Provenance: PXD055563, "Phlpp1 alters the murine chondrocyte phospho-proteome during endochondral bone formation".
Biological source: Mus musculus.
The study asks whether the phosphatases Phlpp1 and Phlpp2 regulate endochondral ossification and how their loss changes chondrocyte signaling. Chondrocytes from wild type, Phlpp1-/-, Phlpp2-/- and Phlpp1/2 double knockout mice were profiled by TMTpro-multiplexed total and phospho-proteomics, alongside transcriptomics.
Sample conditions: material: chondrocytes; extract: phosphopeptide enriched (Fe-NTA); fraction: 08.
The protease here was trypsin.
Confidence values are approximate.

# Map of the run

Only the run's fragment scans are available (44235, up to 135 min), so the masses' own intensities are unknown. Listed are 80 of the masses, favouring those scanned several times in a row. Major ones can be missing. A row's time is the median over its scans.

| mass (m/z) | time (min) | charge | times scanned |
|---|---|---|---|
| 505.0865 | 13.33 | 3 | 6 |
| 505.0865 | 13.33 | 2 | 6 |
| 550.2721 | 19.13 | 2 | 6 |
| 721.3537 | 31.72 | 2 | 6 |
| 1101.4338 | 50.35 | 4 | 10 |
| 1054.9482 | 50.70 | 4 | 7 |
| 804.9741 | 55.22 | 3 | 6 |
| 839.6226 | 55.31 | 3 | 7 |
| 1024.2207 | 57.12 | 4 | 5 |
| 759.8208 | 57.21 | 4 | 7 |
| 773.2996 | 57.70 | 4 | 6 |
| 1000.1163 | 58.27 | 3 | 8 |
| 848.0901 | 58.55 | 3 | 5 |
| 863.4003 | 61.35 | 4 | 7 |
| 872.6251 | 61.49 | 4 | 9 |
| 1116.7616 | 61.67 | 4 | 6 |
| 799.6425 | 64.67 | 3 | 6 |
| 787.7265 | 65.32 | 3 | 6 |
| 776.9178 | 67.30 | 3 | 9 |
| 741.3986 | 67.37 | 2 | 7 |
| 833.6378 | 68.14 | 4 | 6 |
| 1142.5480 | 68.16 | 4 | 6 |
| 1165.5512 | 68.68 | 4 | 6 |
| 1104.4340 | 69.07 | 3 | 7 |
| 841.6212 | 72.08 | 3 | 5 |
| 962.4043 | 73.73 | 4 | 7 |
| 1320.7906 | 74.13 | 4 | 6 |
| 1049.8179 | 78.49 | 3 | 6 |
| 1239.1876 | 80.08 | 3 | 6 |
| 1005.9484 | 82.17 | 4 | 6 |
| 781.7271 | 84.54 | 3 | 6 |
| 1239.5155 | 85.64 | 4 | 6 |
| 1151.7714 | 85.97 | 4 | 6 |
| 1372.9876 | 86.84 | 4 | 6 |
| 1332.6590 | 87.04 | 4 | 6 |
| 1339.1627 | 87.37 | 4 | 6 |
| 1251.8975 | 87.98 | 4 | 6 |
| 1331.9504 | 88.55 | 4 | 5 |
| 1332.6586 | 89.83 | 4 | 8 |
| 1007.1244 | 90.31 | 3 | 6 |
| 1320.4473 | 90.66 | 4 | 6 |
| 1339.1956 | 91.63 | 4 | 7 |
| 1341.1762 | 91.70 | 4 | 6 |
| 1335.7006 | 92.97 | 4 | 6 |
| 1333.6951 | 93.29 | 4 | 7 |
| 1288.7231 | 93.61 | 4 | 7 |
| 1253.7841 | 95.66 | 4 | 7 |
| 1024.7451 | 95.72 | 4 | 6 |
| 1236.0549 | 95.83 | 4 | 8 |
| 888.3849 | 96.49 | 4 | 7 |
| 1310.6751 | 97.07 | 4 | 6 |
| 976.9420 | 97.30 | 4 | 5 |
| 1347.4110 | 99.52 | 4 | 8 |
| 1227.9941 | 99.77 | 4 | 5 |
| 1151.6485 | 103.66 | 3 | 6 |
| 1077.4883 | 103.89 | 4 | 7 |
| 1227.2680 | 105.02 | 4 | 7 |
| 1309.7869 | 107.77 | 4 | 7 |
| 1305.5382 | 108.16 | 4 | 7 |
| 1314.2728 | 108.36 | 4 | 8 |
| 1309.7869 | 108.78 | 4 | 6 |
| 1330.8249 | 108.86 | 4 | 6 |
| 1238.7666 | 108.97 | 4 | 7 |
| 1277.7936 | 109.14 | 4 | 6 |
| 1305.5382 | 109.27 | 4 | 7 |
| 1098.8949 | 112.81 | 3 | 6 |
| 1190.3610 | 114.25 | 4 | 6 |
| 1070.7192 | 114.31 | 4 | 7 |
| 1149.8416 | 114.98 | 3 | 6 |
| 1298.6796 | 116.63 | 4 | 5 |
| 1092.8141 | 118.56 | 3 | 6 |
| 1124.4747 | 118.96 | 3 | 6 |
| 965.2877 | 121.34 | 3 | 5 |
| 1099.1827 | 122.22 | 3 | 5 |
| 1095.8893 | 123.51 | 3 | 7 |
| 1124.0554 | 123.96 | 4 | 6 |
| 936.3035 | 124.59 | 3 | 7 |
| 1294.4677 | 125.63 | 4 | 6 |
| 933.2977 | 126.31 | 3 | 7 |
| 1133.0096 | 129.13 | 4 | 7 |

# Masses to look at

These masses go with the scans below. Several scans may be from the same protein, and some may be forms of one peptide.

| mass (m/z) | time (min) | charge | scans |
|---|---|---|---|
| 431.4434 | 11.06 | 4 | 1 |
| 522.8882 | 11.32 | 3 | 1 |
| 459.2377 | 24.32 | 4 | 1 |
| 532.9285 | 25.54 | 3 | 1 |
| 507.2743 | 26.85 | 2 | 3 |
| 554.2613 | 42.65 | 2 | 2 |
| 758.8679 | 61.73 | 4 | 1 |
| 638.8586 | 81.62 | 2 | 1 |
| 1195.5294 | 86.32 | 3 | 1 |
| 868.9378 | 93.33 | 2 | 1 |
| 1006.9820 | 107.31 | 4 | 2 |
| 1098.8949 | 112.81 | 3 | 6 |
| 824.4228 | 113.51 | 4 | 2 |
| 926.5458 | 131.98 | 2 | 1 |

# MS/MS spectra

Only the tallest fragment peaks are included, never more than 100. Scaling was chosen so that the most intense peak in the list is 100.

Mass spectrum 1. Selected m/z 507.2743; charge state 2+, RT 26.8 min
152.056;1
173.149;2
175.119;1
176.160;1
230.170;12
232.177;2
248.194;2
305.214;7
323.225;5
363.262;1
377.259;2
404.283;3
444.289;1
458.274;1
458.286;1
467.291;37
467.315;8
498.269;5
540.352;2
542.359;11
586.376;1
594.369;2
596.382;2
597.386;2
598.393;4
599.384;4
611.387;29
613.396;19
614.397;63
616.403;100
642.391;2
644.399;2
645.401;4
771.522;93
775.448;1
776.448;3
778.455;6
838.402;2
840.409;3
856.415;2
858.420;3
Explained peaks: no ion series assigned
Sequences that fit: no peptide assigned

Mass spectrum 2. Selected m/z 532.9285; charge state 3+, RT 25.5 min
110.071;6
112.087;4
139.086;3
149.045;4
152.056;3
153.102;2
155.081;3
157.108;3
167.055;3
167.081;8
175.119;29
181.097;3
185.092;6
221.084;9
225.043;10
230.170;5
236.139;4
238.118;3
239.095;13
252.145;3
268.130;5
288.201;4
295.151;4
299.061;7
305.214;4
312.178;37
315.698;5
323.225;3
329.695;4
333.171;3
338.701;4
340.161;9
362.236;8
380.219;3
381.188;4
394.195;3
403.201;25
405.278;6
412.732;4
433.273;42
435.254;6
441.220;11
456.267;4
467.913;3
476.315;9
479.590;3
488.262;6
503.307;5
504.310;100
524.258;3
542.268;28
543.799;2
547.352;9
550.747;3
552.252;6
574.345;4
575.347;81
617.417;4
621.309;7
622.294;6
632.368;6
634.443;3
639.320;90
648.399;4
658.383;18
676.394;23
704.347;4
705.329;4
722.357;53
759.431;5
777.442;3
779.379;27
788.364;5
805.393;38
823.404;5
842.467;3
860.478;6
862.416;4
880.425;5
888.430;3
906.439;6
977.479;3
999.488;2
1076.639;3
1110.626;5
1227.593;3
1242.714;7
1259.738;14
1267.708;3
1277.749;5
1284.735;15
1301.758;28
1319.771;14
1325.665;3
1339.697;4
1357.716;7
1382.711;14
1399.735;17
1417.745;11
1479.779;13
Explained peaks: b3 (504.310), y5 (639.320), b4 (575.347), y6-H3PO4 (722.357), b2 (433.273), y2 (312.178), y1 (175.119), y4 (542.268), b5 (676.394), b5-H2O (658.383), y3 (441.220), a3 (476.315), a4 (547.352), b1 (362.236), y5-H2O (621.309), a2 (405.278), y5-NH3 (622.294), b7-H3PO4 (860.478), imm. H (110.071), b6-H2O (759.431), y7-H3PO4 (823.404), a5 (648.399), whole tag (305.214), y2-NH3 (295.151), imm. R-NH3 (112.087), y4-H2O (524.258), b6 (777.442), y1-H2O (157.108)
Sequences that fit:
1. [TMTpro]-GAAATTT[Phospho]PTEHR, near certain
Source protein: Serine/threonine-protein kinase WNK1 (Wnk1, P83741)

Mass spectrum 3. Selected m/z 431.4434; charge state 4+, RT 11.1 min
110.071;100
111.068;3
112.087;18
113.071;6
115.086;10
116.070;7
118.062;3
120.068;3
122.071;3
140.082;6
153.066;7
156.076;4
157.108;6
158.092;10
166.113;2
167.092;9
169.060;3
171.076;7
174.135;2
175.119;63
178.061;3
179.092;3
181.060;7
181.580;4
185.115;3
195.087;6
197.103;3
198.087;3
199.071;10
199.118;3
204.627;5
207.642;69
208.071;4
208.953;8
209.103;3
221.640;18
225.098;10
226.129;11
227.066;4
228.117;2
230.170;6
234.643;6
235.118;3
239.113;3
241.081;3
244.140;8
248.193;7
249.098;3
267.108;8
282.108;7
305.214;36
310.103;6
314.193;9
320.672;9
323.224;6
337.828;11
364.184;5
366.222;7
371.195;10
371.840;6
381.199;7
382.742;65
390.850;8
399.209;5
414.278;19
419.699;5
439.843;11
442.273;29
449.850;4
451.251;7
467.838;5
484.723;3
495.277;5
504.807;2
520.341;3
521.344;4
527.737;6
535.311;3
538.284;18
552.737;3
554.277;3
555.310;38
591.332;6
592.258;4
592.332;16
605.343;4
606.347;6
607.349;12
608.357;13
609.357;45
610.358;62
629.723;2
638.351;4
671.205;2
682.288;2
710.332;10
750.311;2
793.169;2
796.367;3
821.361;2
Explained peaks: imm. H (110.071), y1 (175.119), y4 (555.310), whole tag (305.214), b1 (442.273), a1 (414.278), b1++ (221.640), y4-NH3 (538.284), imm. R-NH3 (112.087), y3-NH3++ (226.129), y1-NH3 (158.092), b3-H3PO4++ (320.672), y2-NH3 (314.193), y3-NH3 (451.251), SHR internal (381.199), y3++ (234.643), y1-H2O (157.108), y9-H3PO4++ (527.737), y7-H2O++ (419.699), y6++ (364.184), y10-H3PO4++ (592.258), y2++ (166.113)
Sequences that fit:
1. [TMTpro]-HES[Phospho]EEGDSHRR, near certain
Source protein: Pre-mRNA 3'-end-processing factor FIP1 (Fip1l1, Q9D824)

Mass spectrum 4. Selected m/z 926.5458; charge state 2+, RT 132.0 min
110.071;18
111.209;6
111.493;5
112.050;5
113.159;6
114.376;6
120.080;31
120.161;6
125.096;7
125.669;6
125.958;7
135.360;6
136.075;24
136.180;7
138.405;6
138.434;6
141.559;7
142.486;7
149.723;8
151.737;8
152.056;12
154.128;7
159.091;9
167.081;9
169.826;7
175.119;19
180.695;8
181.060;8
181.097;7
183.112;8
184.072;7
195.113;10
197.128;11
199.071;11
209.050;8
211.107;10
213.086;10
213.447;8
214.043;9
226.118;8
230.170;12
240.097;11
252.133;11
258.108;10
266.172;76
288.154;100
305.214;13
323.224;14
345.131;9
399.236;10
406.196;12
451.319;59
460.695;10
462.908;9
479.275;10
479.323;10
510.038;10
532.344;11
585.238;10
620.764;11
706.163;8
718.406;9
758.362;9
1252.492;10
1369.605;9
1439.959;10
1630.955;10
Explained peaks: no ion series assigned
Sequences that fit: unknown

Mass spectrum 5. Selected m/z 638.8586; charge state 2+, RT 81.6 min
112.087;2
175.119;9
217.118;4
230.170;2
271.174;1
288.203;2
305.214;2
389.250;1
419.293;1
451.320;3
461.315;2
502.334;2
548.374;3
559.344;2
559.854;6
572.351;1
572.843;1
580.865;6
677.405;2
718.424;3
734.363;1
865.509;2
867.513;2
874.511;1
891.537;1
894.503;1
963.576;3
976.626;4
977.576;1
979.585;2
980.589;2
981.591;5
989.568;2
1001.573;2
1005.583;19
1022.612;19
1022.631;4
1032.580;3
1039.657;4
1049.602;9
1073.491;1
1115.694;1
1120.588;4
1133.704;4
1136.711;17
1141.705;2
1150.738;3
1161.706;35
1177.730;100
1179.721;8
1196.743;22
Explained peaks: y1 (175.119), y6-H3PO4 (718.424), b3-H3PO4 (677.405), y4 (502.334), whole tag (305.214), b1 (461.315), y2 (288.203), imm. R-NH3 (112.087), b5-H3PO4 (891.537), y3 (389.250), y2-NH3 (271.174)
Sequences that fit:
1. [TMTpro]-RFS[Phospho]LTLR, very likely
Source protein: RIKEN cDNA A930007A09 gene (A930007A09Rik, A0A668KM50)

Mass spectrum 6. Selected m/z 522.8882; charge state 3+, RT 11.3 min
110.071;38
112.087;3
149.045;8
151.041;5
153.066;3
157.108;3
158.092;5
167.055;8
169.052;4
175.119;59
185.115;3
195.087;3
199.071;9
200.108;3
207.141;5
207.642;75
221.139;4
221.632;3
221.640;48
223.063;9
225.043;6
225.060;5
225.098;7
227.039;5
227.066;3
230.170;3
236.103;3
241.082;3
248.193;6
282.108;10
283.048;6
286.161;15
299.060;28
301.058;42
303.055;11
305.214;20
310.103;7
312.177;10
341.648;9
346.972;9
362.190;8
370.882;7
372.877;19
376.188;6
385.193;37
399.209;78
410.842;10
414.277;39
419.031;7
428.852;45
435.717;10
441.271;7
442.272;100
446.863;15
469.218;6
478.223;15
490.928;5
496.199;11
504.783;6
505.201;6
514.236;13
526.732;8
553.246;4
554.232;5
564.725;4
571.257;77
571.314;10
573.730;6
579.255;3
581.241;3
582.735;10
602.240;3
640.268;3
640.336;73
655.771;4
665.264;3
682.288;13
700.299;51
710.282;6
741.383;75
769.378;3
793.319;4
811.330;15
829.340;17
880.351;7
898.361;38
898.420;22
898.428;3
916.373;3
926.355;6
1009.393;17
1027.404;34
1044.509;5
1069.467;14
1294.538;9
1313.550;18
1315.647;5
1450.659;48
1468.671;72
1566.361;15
Relative to scan 3, the neutral mass is about 156.10 Da lighter. Shared peaks include scan 3's b1, b1++ and y1. Shifted by that mass: scan 3's y4 to 399.209 (y3 here).
Explained peaks: b1 (442.272), y3 (399.209), y5 (571.257), b3-H3PO4 (640.336), y1 (175.119), y6 (700.299), b1++ (221.640), a1 (414.277), y8-H3PO4 (898.361), imm. H (110.071), b4-H3PO4++ (385.193), y9-H3PO4 (1027.404), b5-H3PO4 (898.420), whole tag (305.214), y7 (829.340), b2++ (286.161), b6-H3PO4++ (478.223), y7-H2O (811.330), y6-H2O (682.288), y4 (514.236), y2 (312.177), b2 (571.314), y6-H2O++ (341.648), SH internal (225.098), y5-NH3 (554.232), y1-NH3 (158.092), y5-H2O (553.246), y1-H2O (157.108), y3++ (200.108), imm. R-NH3 (112.087), b4-H3PO4 (769.378), b8-H3PO4++ (579.255)
Sequences that fit:
1. [TMTpro]-HES[Phospho]EEGDSHR, near certain
Source protein: Pre-mRNA 3'-end-processing factor FIP1 (Fip1l1, Q9D824)

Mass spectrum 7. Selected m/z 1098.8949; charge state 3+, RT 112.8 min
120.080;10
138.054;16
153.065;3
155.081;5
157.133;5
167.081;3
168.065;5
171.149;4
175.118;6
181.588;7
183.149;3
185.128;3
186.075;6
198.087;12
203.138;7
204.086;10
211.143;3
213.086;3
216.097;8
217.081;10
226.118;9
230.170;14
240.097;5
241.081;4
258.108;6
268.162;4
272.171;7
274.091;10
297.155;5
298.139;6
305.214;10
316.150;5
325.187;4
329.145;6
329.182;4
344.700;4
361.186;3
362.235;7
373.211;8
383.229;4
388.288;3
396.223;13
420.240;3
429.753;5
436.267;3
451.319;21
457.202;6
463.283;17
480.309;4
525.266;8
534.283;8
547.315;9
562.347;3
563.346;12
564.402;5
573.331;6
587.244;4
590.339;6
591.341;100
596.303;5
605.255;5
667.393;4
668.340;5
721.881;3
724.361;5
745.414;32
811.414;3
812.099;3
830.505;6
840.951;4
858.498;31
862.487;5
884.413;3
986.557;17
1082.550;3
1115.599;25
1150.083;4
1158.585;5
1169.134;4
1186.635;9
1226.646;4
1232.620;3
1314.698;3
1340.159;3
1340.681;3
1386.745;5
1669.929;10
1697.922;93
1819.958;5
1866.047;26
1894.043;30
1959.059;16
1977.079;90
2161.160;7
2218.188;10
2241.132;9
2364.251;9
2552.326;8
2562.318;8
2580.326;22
Explained peaks: b3 (591.341), b13 (1697.922), b16-H3PO4 (1977.079), b5 (745.414), b6 (858.498), b15 (1894.043), a15 (1866.047), b8 (1115.599), b2 (463.283), b7 (986.557), QPGL internal (396.223), GSA-H2O internal (198.087), a3 (563.346), a13 (1669.929), imm. F (120.080), whole tag (305.214), b19-H3PO4 (2218.188), SE internal (217.081), QP internal (226.118), b9 (1186.635), b18-H2O (2241.132), PGLQE internal (525.266), GSA internal (216.097), b1 (362.235), b18-H3PO4 (2161.160), y2 (203.138), a6 (830.505), b3-H2O (573.331), SEV-H2O internal (298.139), QEAQ internal (457.202), QEA internal (329.145), QE internal (258.108), SEV internal (316.150), b19++ (1158.585), QE-H2O internal (240.097), PG internal (155.081), PGLQEA internal (596.303), PSGFSE internal (605.255), b13-NH3++ (840.951), b21-H3PO4++ (1226.646), GSAL internal (329.182), b10 (1314.698), b22++ (1340.159), y2-H2O (185.128)
Sequences that fit:
1. [TMTpro]-GTQPGLQEAQQVRPVT[Phospho]PSGFSEVVGSALA, likely
2. [TMTpro]-GTQPGLQEAQQVRPVTPSGFSEVVGS[Phospho]ALA, long shot
3. [TMTpro]-GTQPGLQEAQQVRPVTPS[Phospho]GFSEVVGSALA, long shot
Source protein: tRNA-dihydrouridine(16/17) synthase [NAD(P)(+)]-like (Dus1l, Q8C2P3)

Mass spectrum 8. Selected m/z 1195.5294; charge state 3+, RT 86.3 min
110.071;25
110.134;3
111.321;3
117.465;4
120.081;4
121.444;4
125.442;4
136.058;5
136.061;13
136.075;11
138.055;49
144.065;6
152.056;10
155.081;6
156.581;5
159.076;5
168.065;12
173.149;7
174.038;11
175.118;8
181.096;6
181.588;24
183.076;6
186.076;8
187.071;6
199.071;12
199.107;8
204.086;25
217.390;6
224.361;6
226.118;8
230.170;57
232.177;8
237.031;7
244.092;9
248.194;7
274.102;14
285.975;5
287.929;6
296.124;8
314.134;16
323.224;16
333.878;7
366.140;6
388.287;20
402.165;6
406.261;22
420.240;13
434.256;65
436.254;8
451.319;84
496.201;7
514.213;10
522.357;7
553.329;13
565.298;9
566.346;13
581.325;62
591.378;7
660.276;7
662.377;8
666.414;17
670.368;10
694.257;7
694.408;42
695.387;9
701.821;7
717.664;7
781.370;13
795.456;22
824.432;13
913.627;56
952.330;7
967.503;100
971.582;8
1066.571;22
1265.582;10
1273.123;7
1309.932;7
Explained peaks: no ion series assigned
Sequences that fit: unknown

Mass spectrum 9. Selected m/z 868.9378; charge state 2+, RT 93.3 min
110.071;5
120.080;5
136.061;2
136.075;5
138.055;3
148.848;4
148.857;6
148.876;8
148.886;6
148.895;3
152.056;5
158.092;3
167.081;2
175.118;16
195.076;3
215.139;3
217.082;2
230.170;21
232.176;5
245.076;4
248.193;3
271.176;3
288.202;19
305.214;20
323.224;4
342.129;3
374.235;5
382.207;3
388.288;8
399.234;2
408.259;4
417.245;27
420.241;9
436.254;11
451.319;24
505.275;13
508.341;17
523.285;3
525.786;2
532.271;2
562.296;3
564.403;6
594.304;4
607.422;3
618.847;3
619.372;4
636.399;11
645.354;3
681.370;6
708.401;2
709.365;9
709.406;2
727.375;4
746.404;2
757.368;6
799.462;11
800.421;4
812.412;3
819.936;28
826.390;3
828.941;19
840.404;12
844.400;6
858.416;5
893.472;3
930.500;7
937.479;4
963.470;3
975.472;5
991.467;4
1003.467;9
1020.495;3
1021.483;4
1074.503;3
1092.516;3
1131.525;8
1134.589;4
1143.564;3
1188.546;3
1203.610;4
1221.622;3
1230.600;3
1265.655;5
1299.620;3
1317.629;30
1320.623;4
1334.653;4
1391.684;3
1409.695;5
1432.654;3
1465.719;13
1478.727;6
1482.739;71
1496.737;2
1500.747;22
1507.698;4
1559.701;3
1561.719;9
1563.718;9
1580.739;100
Explained peaks: y11 (1317.629), y3 (417.245), whole tag (305.214), y2 (288.202), y1 (175.118), b1 (420.241), b5 (844.400), b4 (757.368), imm. F (120.080), imm. Y (136.075), b3 (594.304), b6 (991.467), b9 (1320.623), b5-H2O (826.390), y1-NH3 (158.092), y10 (1230.600), b7 (1092.516), y2-NH3 (271.176), y9 (1143.564), b7-H2O (1074.503), y8-NH3 (963.470), y11-H2O (1299.620), y7 (893.472), y5 (645.354), y4 (532.271), y6 (746.404), y3-H2O (399.234)
Sequences that fit:
1. [TMTpro]-DSSYSFTLDELR, near certain
Source protein: Melanotransferrin (Meltf, Q9R0R1)

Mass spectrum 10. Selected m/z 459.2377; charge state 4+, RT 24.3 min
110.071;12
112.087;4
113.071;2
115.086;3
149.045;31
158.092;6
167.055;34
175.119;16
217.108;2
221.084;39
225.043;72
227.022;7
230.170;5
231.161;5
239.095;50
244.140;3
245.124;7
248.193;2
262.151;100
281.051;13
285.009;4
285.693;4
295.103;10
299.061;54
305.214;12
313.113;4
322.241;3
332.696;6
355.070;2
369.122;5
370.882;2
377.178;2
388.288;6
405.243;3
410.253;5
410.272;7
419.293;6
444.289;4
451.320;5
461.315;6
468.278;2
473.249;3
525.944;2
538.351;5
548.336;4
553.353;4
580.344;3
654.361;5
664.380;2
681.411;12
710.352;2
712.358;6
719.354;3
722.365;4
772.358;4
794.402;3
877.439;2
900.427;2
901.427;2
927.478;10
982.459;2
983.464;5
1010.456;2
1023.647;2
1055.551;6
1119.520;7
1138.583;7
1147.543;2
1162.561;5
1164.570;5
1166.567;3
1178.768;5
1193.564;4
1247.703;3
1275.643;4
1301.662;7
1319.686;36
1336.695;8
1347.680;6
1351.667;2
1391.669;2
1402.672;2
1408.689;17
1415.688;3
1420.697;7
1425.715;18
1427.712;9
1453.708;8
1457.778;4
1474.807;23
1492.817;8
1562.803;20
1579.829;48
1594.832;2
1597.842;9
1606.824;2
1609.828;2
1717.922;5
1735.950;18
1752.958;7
Explained peaks: y2 (262.151), b7-H3PO4 (1474.807), y1 (175.119), imm. H (110.071), whole tag (305.214), b3-H3PO4 (681.411), b5-H3PO4 (927.478), y2-NH3 (245.124), y7-H3PO4 (1138.583), y1-NH3 (158.092), y6 (1055.551), b1 (461.315), b1++ (231.161), y8-H3PO4 (1275.643), imm. R-NH3 (112.087), MDK[TMTpro]D internal (794.402), y2-H2O (244.140), y4++ (405.243), y3 (377.178)
Sequences that fit:
1. [TMTpro]-RHT[Phospho]MDK[TMTpro]DSR, near certain
Source protein: Serine/threonine-protein kinase WNK1 (Wnk1, P83741)

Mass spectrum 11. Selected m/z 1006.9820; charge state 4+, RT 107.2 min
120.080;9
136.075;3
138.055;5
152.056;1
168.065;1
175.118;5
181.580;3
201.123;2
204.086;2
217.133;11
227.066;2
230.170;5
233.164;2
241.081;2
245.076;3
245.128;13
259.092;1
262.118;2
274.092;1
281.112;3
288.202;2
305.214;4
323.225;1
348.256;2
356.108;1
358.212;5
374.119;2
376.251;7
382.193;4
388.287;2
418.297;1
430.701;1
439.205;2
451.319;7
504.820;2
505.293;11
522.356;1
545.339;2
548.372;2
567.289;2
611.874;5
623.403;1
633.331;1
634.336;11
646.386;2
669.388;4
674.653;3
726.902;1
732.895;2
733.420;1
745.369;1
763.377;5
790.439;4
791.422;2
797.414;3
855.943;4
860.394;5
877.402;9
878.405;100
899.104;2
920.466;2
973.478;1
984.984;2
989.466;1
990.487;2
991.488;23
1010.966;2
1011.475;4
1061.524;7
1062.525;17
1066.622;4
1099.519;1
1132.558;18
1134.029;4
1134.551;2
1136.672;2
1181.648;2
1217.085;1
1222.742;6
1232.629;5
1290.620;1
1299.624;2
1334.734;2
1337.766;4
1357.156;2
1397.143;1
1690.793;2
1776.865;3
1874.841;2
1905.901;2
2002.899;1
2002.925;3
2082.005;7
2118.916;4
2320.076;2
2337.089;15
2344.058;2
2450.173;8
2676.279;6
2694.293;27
Explained peaks: b5 (878.405), b6 (991.488), b7 (1062.525), PF internal (245.128), b3 (634.336), PF-CO internal (217.133), b2 (505.293), imm. F (120.080), b1 (376.251), y9 (1222.742), b5-H2O (860.394), y1 (175.118), b9 (1232.629), b4 (763.377), y7-H2O++ (358.212), y9++ (611.874), y10++ (669.388), y10 (1337.766), y8 (790.439), y18-H3PO4++ (1134.029), whole tag (305.214), y13++ (855.943), ED internal (245.076), y21-H3PO4++ (1299.624), EED internal (374.119), y14++ (920.466), y12++ (791.422), y5 (545.339), EE-H2O internal (241.081), y6 (646.386), a1 (348.256), SL internal (201.123), ED-H2O internal (227.066), y2 (288.202), y15++ (984.984), EE internal (259.092), y7 (733.420), y22++ (1397.143), y17++ (1099.519), y11++ (726.902), b6-H2O (973.478), EED-H2O internal (356.108), b4-H2O (745.369)
Sequences that fit:
1. [TMTpro]-AEEEDLAAVPFLAS[Phospho]DNEEEEDDK[TMTpro]GSTGSLIR, near certain
Source protein: E3 ubiquitin-protein ligase HERC2 (Herc2, Q4U2R1)

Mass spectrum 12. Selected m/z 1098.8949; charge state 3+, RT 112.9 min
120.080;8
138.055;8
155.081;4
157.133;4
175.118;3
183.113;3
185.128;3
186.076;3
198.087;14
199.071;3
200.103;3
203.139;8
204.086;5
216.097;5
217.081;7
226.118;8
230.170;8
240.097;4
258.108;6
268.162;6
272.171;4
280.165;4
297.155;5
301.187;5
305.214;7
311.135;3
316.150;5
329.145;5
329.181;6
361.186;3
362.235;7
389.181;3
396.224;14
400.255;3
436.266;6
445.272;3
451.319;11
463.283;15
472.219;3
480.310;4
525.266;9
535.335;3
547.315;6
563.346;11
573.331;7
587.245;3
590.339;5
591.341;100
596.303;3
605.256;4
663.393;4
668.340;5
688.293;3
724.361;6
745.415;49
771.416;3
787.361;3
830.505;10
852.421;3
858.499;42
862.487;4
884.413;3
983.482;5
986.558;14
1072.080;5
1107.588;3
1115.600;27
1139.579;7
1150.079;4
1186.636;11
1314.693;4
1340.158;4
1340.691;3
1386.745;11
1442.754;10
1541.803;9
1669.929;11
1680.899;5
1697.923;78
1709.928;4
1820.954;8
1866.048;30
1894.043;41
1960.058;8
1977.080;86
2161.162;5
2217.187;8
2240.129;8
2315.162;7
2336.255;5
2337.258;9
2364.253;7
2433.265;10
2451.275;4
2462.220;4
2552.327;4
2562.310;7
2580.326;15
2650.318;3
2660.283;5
Explained peaks: b3 (591.341), b16-H3PO4 (1977.080), b13 (1697.923), b5 (745.415), b6 (858.499), b15 (1894.043), a15 (1866.048), b8 (1115.600), b2 (463.283), QPGL internal (396.224), b7 (986.558), GSA-H2O internal (198.087), a13 (1669.929), b9 (1186.636), a3 (563.346), b11 (1442.754), a6 (830.505), PGLQE internal (525.266), QP internal (226.118), y2 (203.139), imm. F (120.080), SE internal (217.081), b3-H2O (573.331), b1 (362.235), whole tag (305.214), QE internal (258.108), GSAL internal (329.181), b13-NH3 (1680.899), GSA internal (216.097), b18-H3PO4 (2161.162), QEA internal (329.145), SEV internal (316.150), QE-H2O internal (240.097), b10 (1314.693), b22++ (1340.158), PG internal (155.081), PSGFSE internal (605.256), b19-NH3++ (1150.079), y2-H2O (185.128), QEA-H2O internal (311.135), b2-H2O (445.272), b23-H3PO4++ (1340.691), SE-H2O internal (199.071), AQ internal (200.103), PSGF internal (389.181), PGLQEA internal (596.303)
Sequences that fit:
1. [TMTpro]-GTQPGLQEAQQVRPVT[Phospho]PSGFSEVVGSALA, toss-up
2. [TMTpro]-GTQPGLQEAQQVRPVTPSGFSEVVGS[Phospho]ALA, long shot
3. [TMTpro]-GTQPGLQEAQQVRPVTPSGFS[Phospho]EVVGSALA, long shot
4. [TMTpro]-GTQPGLQEAQQVRPVTPS[Phospho]GFSEVVGSALA, long shot
Source protein: tRNA-dihydrouridine(16/17) synthase [NAD(P)(+)]-like (Dus1l, Q8C2P3)

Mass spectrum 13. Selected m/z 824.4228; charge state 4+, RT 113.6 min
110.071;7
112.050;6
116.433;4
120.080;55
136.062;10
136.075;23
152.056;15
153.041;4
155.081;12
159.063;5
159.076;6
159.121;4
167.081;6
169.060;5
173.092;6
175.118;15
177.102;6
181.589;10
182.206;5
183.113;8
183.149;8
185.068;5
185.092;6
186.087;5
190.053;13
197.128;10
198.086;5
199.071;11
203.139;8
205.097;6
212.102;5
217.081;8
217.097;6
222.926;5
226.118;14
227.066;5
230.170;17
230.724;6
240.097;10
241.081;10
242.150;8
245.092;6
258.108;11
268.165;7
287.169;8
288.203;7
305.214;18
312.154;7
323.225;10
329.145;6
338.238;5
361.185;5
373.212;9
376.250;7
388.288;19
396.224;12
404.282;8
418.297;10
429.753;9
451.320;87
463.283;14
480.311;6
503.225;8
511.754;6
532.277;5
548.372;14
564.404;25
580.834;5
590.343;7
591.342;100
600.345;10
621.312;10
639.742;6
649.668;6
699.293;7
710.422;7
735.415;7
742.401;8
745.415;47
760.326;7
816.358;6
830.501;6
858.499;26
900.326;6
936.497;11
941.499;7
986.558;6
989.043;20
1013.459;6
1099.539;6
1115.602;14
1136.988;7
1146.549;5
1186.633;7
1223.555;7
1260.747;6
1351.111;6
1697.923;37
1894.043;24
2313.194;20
Explained peaks: b3 (591.342), imm. F (120.080), b5 (745.415), b13 (1697.923), b6 (858.499), b15 (1894.043), b16-H2O++ (989.043), whole tag (305.214), b2 (463.283), b8 (1115.602), QPGL internal (396.224), y2 (203.139), PGL internal (268.165), b9 (1186.633), a6 (830.501), b7 (986.558), QEA internal (329.145), y22-NH3++ (1146.549)
Sequences that fit:
1. [TMTpro]-GTQPGLQEAQQVRPVTPSGFSEVVGS[Phospho]ALA, very likely
2. [TMTpro]-GTQPGLQEAQQVRPVT[Phospho]PSGFSEVVGSALA, long shot
Source protein: tRNA-dihydrouridine(16/17) synthase [NAD(P)(+)]-like (Dus1l, Q8C2P3)

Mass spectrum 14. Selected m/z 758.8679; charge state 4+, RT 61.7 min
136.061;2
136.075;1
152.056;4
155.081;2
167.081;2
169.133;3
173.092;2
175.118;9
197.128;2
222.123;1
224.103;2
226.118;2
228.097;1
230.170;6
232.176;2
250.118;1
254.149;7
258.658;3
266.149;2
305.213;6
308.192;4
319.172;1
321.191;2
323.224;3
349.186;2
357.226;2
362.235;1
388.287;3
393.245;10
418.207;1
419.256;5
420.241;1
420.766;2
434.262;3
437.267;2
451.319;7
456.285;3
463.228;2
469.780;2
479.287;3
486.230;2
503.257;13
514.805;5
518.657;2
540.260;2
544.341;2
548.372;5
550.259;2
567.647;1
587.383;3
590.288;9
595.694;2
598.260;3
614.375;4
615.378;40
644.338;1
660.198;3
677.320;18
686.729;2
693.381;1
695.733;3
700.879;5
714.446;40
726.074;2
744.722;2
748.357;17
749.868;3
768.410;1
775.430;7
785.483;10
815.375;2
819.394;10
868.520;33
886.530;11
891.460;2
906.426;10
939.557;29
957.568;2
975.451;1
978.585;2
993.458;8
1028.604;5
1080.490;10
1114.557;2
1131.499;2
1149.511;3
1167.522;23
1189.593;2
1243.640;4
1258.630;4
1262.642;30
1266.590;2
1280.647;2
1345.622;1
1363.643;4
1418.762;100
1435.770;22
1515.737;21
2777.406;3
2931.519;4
Explained peaks: b5 (714.446), b4 (615.378), b7-H2O (868.520), b8-H2O (939.557), y13 (1167.522), y7 (677.320), y8 (748.357), y5 (503.257), b7 (886.530), b6 (785.483), y10 (906.426), y12 (1080.490), y9 (819.394), y6 (590.288), y1 (175.118), y11 (993.458), GPV internal (254.149), whole tag (305.213), b2 (419.256), b9 (1028.604), y15 (1363.643), PV-CO internal (169.133), a4 (587.383), y13-H2O (1149.511), GP internal (155.081), b8 (957.568), y14 (1266.590), AT internal (173.092), y5-NH3 (486.230), PV internal (197.128), y3 (319.172), y11-H2O (975.451), y15-H2O (1345.622), b1 (362.235)
Sequences that fit:
1. [TMTpro]-GGPVVATAASTAGGTS[Phospho]PVSSSSAASSPSSGR, toss-up
2. [TMTpro]-GGPVVATAAS[Phospho]TAGGTSPVSSSSAASSPSSGR, long shot
3. [TMTpro]-GGPVVATAAST[Phospho]AGGTSPVSSSSAASSPSSGR, long shot
4. [TMTpro]-GGPVVATAASTAGGT[Phospho]SPVSSSSAASSPSSGR, long shot
Source protein: Krueppel-like factor 16 (Klf16, P58334)

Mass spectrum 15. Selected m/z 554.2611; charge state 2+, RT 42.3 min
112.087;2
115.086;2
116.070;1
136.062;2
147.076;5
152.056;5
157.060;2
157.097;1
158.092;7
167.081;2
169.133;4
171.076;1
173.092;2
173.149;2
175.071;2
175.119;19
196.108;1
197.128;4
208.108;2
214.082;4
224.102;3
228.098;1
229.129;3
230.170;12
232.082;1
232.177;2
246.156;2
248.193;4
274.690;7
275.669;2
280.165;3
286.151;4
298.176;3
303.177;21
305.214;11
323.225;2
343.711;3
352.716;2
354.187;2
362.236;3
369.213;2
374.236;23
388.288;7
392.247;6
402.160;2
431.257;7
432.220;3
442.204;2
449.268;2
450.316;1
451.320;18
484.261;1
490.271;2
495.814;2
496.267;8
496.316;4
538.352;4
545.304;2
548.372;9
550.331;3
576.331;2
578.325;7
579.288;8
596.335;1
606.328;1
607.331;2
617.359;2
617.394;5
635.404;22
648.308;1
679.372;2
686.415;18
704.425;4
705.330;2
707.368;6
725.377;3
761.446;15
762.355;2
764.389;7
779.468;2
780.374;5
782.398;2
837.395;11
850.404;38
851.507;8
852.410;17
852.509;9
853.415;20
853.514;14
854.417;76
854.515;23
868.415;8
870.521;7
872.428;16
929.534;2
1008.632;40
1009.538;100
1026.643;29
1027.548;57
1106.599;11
Explained peaks: y3 (303.177), y1 (175.119), whole tag (305.214), y5 (579.288), b5-H3PO4 (764.389), b2-H3PO4 (431.257), b3-H3PO4 (578.325), y1-NH3 (158.092), b4-H3PO4 (707.368), y3-NH3 (286.151), y4 (432.220), y2-NH3 (229.129), b1 (362.236), imm. R-NH3 (112.087), y2 (246.156), a3 (648.308)
Sequences that fit:
1. [TMTpro]-GS[Phospho]FEGAR, very likely
Source protein: C-type mannose receptor 2 (Mrc2, Q64449)

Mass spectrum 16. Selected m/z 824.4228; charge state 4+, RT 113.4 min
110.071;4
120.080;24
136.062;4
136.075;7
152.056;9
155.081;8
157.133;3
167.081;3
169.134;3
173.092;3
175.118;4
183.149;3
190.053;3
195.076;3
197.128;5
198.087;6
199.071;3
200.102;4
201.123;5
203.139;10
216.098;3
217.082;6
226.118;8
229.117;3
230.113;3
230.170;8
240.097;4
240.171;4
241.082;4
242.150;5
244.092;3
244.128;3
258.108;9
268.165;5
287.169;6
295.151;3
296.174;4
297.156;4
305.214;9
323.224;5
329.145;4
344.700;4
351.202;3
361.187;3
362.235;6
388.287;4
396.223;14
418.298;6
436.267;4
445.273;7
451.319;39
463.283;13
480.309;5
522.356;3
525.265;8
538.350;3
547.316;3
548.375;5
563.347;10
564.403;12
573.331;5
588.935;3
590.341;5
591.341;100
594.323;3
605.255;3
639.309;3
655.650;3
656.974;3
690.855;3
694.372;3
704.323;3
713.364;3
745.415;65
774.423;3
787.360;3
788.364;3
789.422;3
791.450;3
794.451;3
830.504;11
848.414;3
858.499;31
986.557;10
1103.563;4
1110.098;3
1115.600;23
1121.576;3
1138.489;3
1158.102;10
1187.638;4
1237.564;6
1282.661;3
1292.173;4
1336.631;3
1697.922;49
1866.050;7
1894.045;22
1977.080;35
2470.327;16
The same precursor as scan 13 and at about the same time. The peaks in common include that scan's b3, b5, b6, b7, b8, b13, b15 and y2.
Explained peaks: b3 (591.341), b5 (745.415), b13 (1697.922), b16-H2O (1977.080), b6 (858.499), imm. F (120.080), b8 (1115.600), b15 (1894.045), QPGL internal (396.223), b2 (463.283), a6 (830.504), a3 (563.347), b7 (986.557), y2 (203.139), whole tag (305.214), QE internal (258.108), PG internal (155.081), PGLQE internal (525.265), QP internal (226.118), b2-H2O (445.273), a15 (1866.050), b1 (362.235), SE internal (217.082), b3-H2O (573.331), VT internal (201.123), PGL internal (268.165), PV internal (197.128), LQ internal (242.150), QEA internal (329.145), QE-H2O internal (240.097), AQ internal (200.102), PSGFSE internal (605.255), SE-H2O internal (199.071), b19-NH3++ (1110.098), EV internal (229.117), TQ internal (230.113), PV-CO internal (169.134)
Sequences that fit:
1. [TMTpro]-GTQPGLQEAQQVRPVTPSGFSEVVGS[Phospho]ALA, likely
2. [TMTpro]-GTQPGLQEAQQVRPVT[Phospho]PSGFSEVVGSALA, long shot
Source protein: tRNA-dihydrouridine(16/17) synthase [NAD(P)(+)]-like (Dus1l, Q8C2P3)

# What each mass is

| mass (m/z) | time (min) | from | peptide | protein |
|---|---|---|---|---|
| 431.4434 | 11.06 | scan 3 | [TMTpro]-HES[Phospho]EEGDSHRR | Fip1l1 |
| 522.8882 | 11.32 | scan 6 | [TMTpro]-HES[Phospho]EEGDSHR | Fip1l1 |
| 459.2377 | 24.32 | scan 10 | [TMTpro]-RHT[Phospho]MDK[TMTpro]DSR | Wnk1 |
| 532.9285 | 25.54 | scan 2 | [TMTpro]-GAAATTT[Phospho]PTEHR | Wnk1 |
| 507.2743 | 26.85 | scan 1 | not assigned | - |
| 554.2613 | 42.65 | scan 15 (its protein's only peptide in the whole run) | [TMTpro]-GS[Phospho]FEGAR | Mrc2 (rests on one peptide) |
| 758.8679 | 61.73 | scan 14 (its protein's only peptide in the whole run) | [TMTpro]-GGPVVATAASTAGGTS[Phospho]PVSSSSAASSPSSGR (site uncertain) | Klf16 (rests on one peptide) |
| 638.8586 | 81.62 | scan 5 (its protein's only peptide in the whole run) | [TMTpro]-RFS[Phospho]LTLR | RIKEN cDNA A930007A09 gene (A0A668KM50) (rests on one peptide) |
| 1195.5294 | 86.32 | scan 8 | not assigned | - |
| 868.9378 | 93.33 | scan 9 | [TMTpro]-DSSYSFTLDELR | Meltf |
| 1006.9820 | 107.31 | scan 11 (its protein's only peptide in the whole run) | [TMTpro]-AEEEDLAAVPFLAS[Phospho]DNEEEEDDK[TMTpro]GSTGSLIR | Herc2 (rests on one peptide) |
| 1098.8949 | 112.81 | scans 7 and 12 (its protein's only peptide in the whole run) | [TMTpro]-GTQPGLQEAQQVRPVT[Phospho]PSGFSEVVGSALA (site uncertain) | Dus1l (rests on one peptide) |
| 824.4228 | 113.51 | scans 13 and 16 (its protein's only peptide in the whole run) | [TMTpro]-GTQPGLQEAQQVRPVTPSGFSEVVGS[Phospho]ALA (site uncertain) | Dus1l (rests on one peptide) |
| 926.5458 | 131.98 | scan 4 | not assigned | - |

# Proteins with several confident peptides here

- Scans 2 and 10: 2 peptides of Serine/threonine-protein kinase WNK1 (Wnk1, P83741). These scans cover residues 56-76 of its 2377 residues.
- Scans 3 and 6: 2 peptides of Pre-mRNA 3'-end-processing factor FIP1 (Fip1l1, Q9D824). These scans cover residues 539-549 of its 581 residues.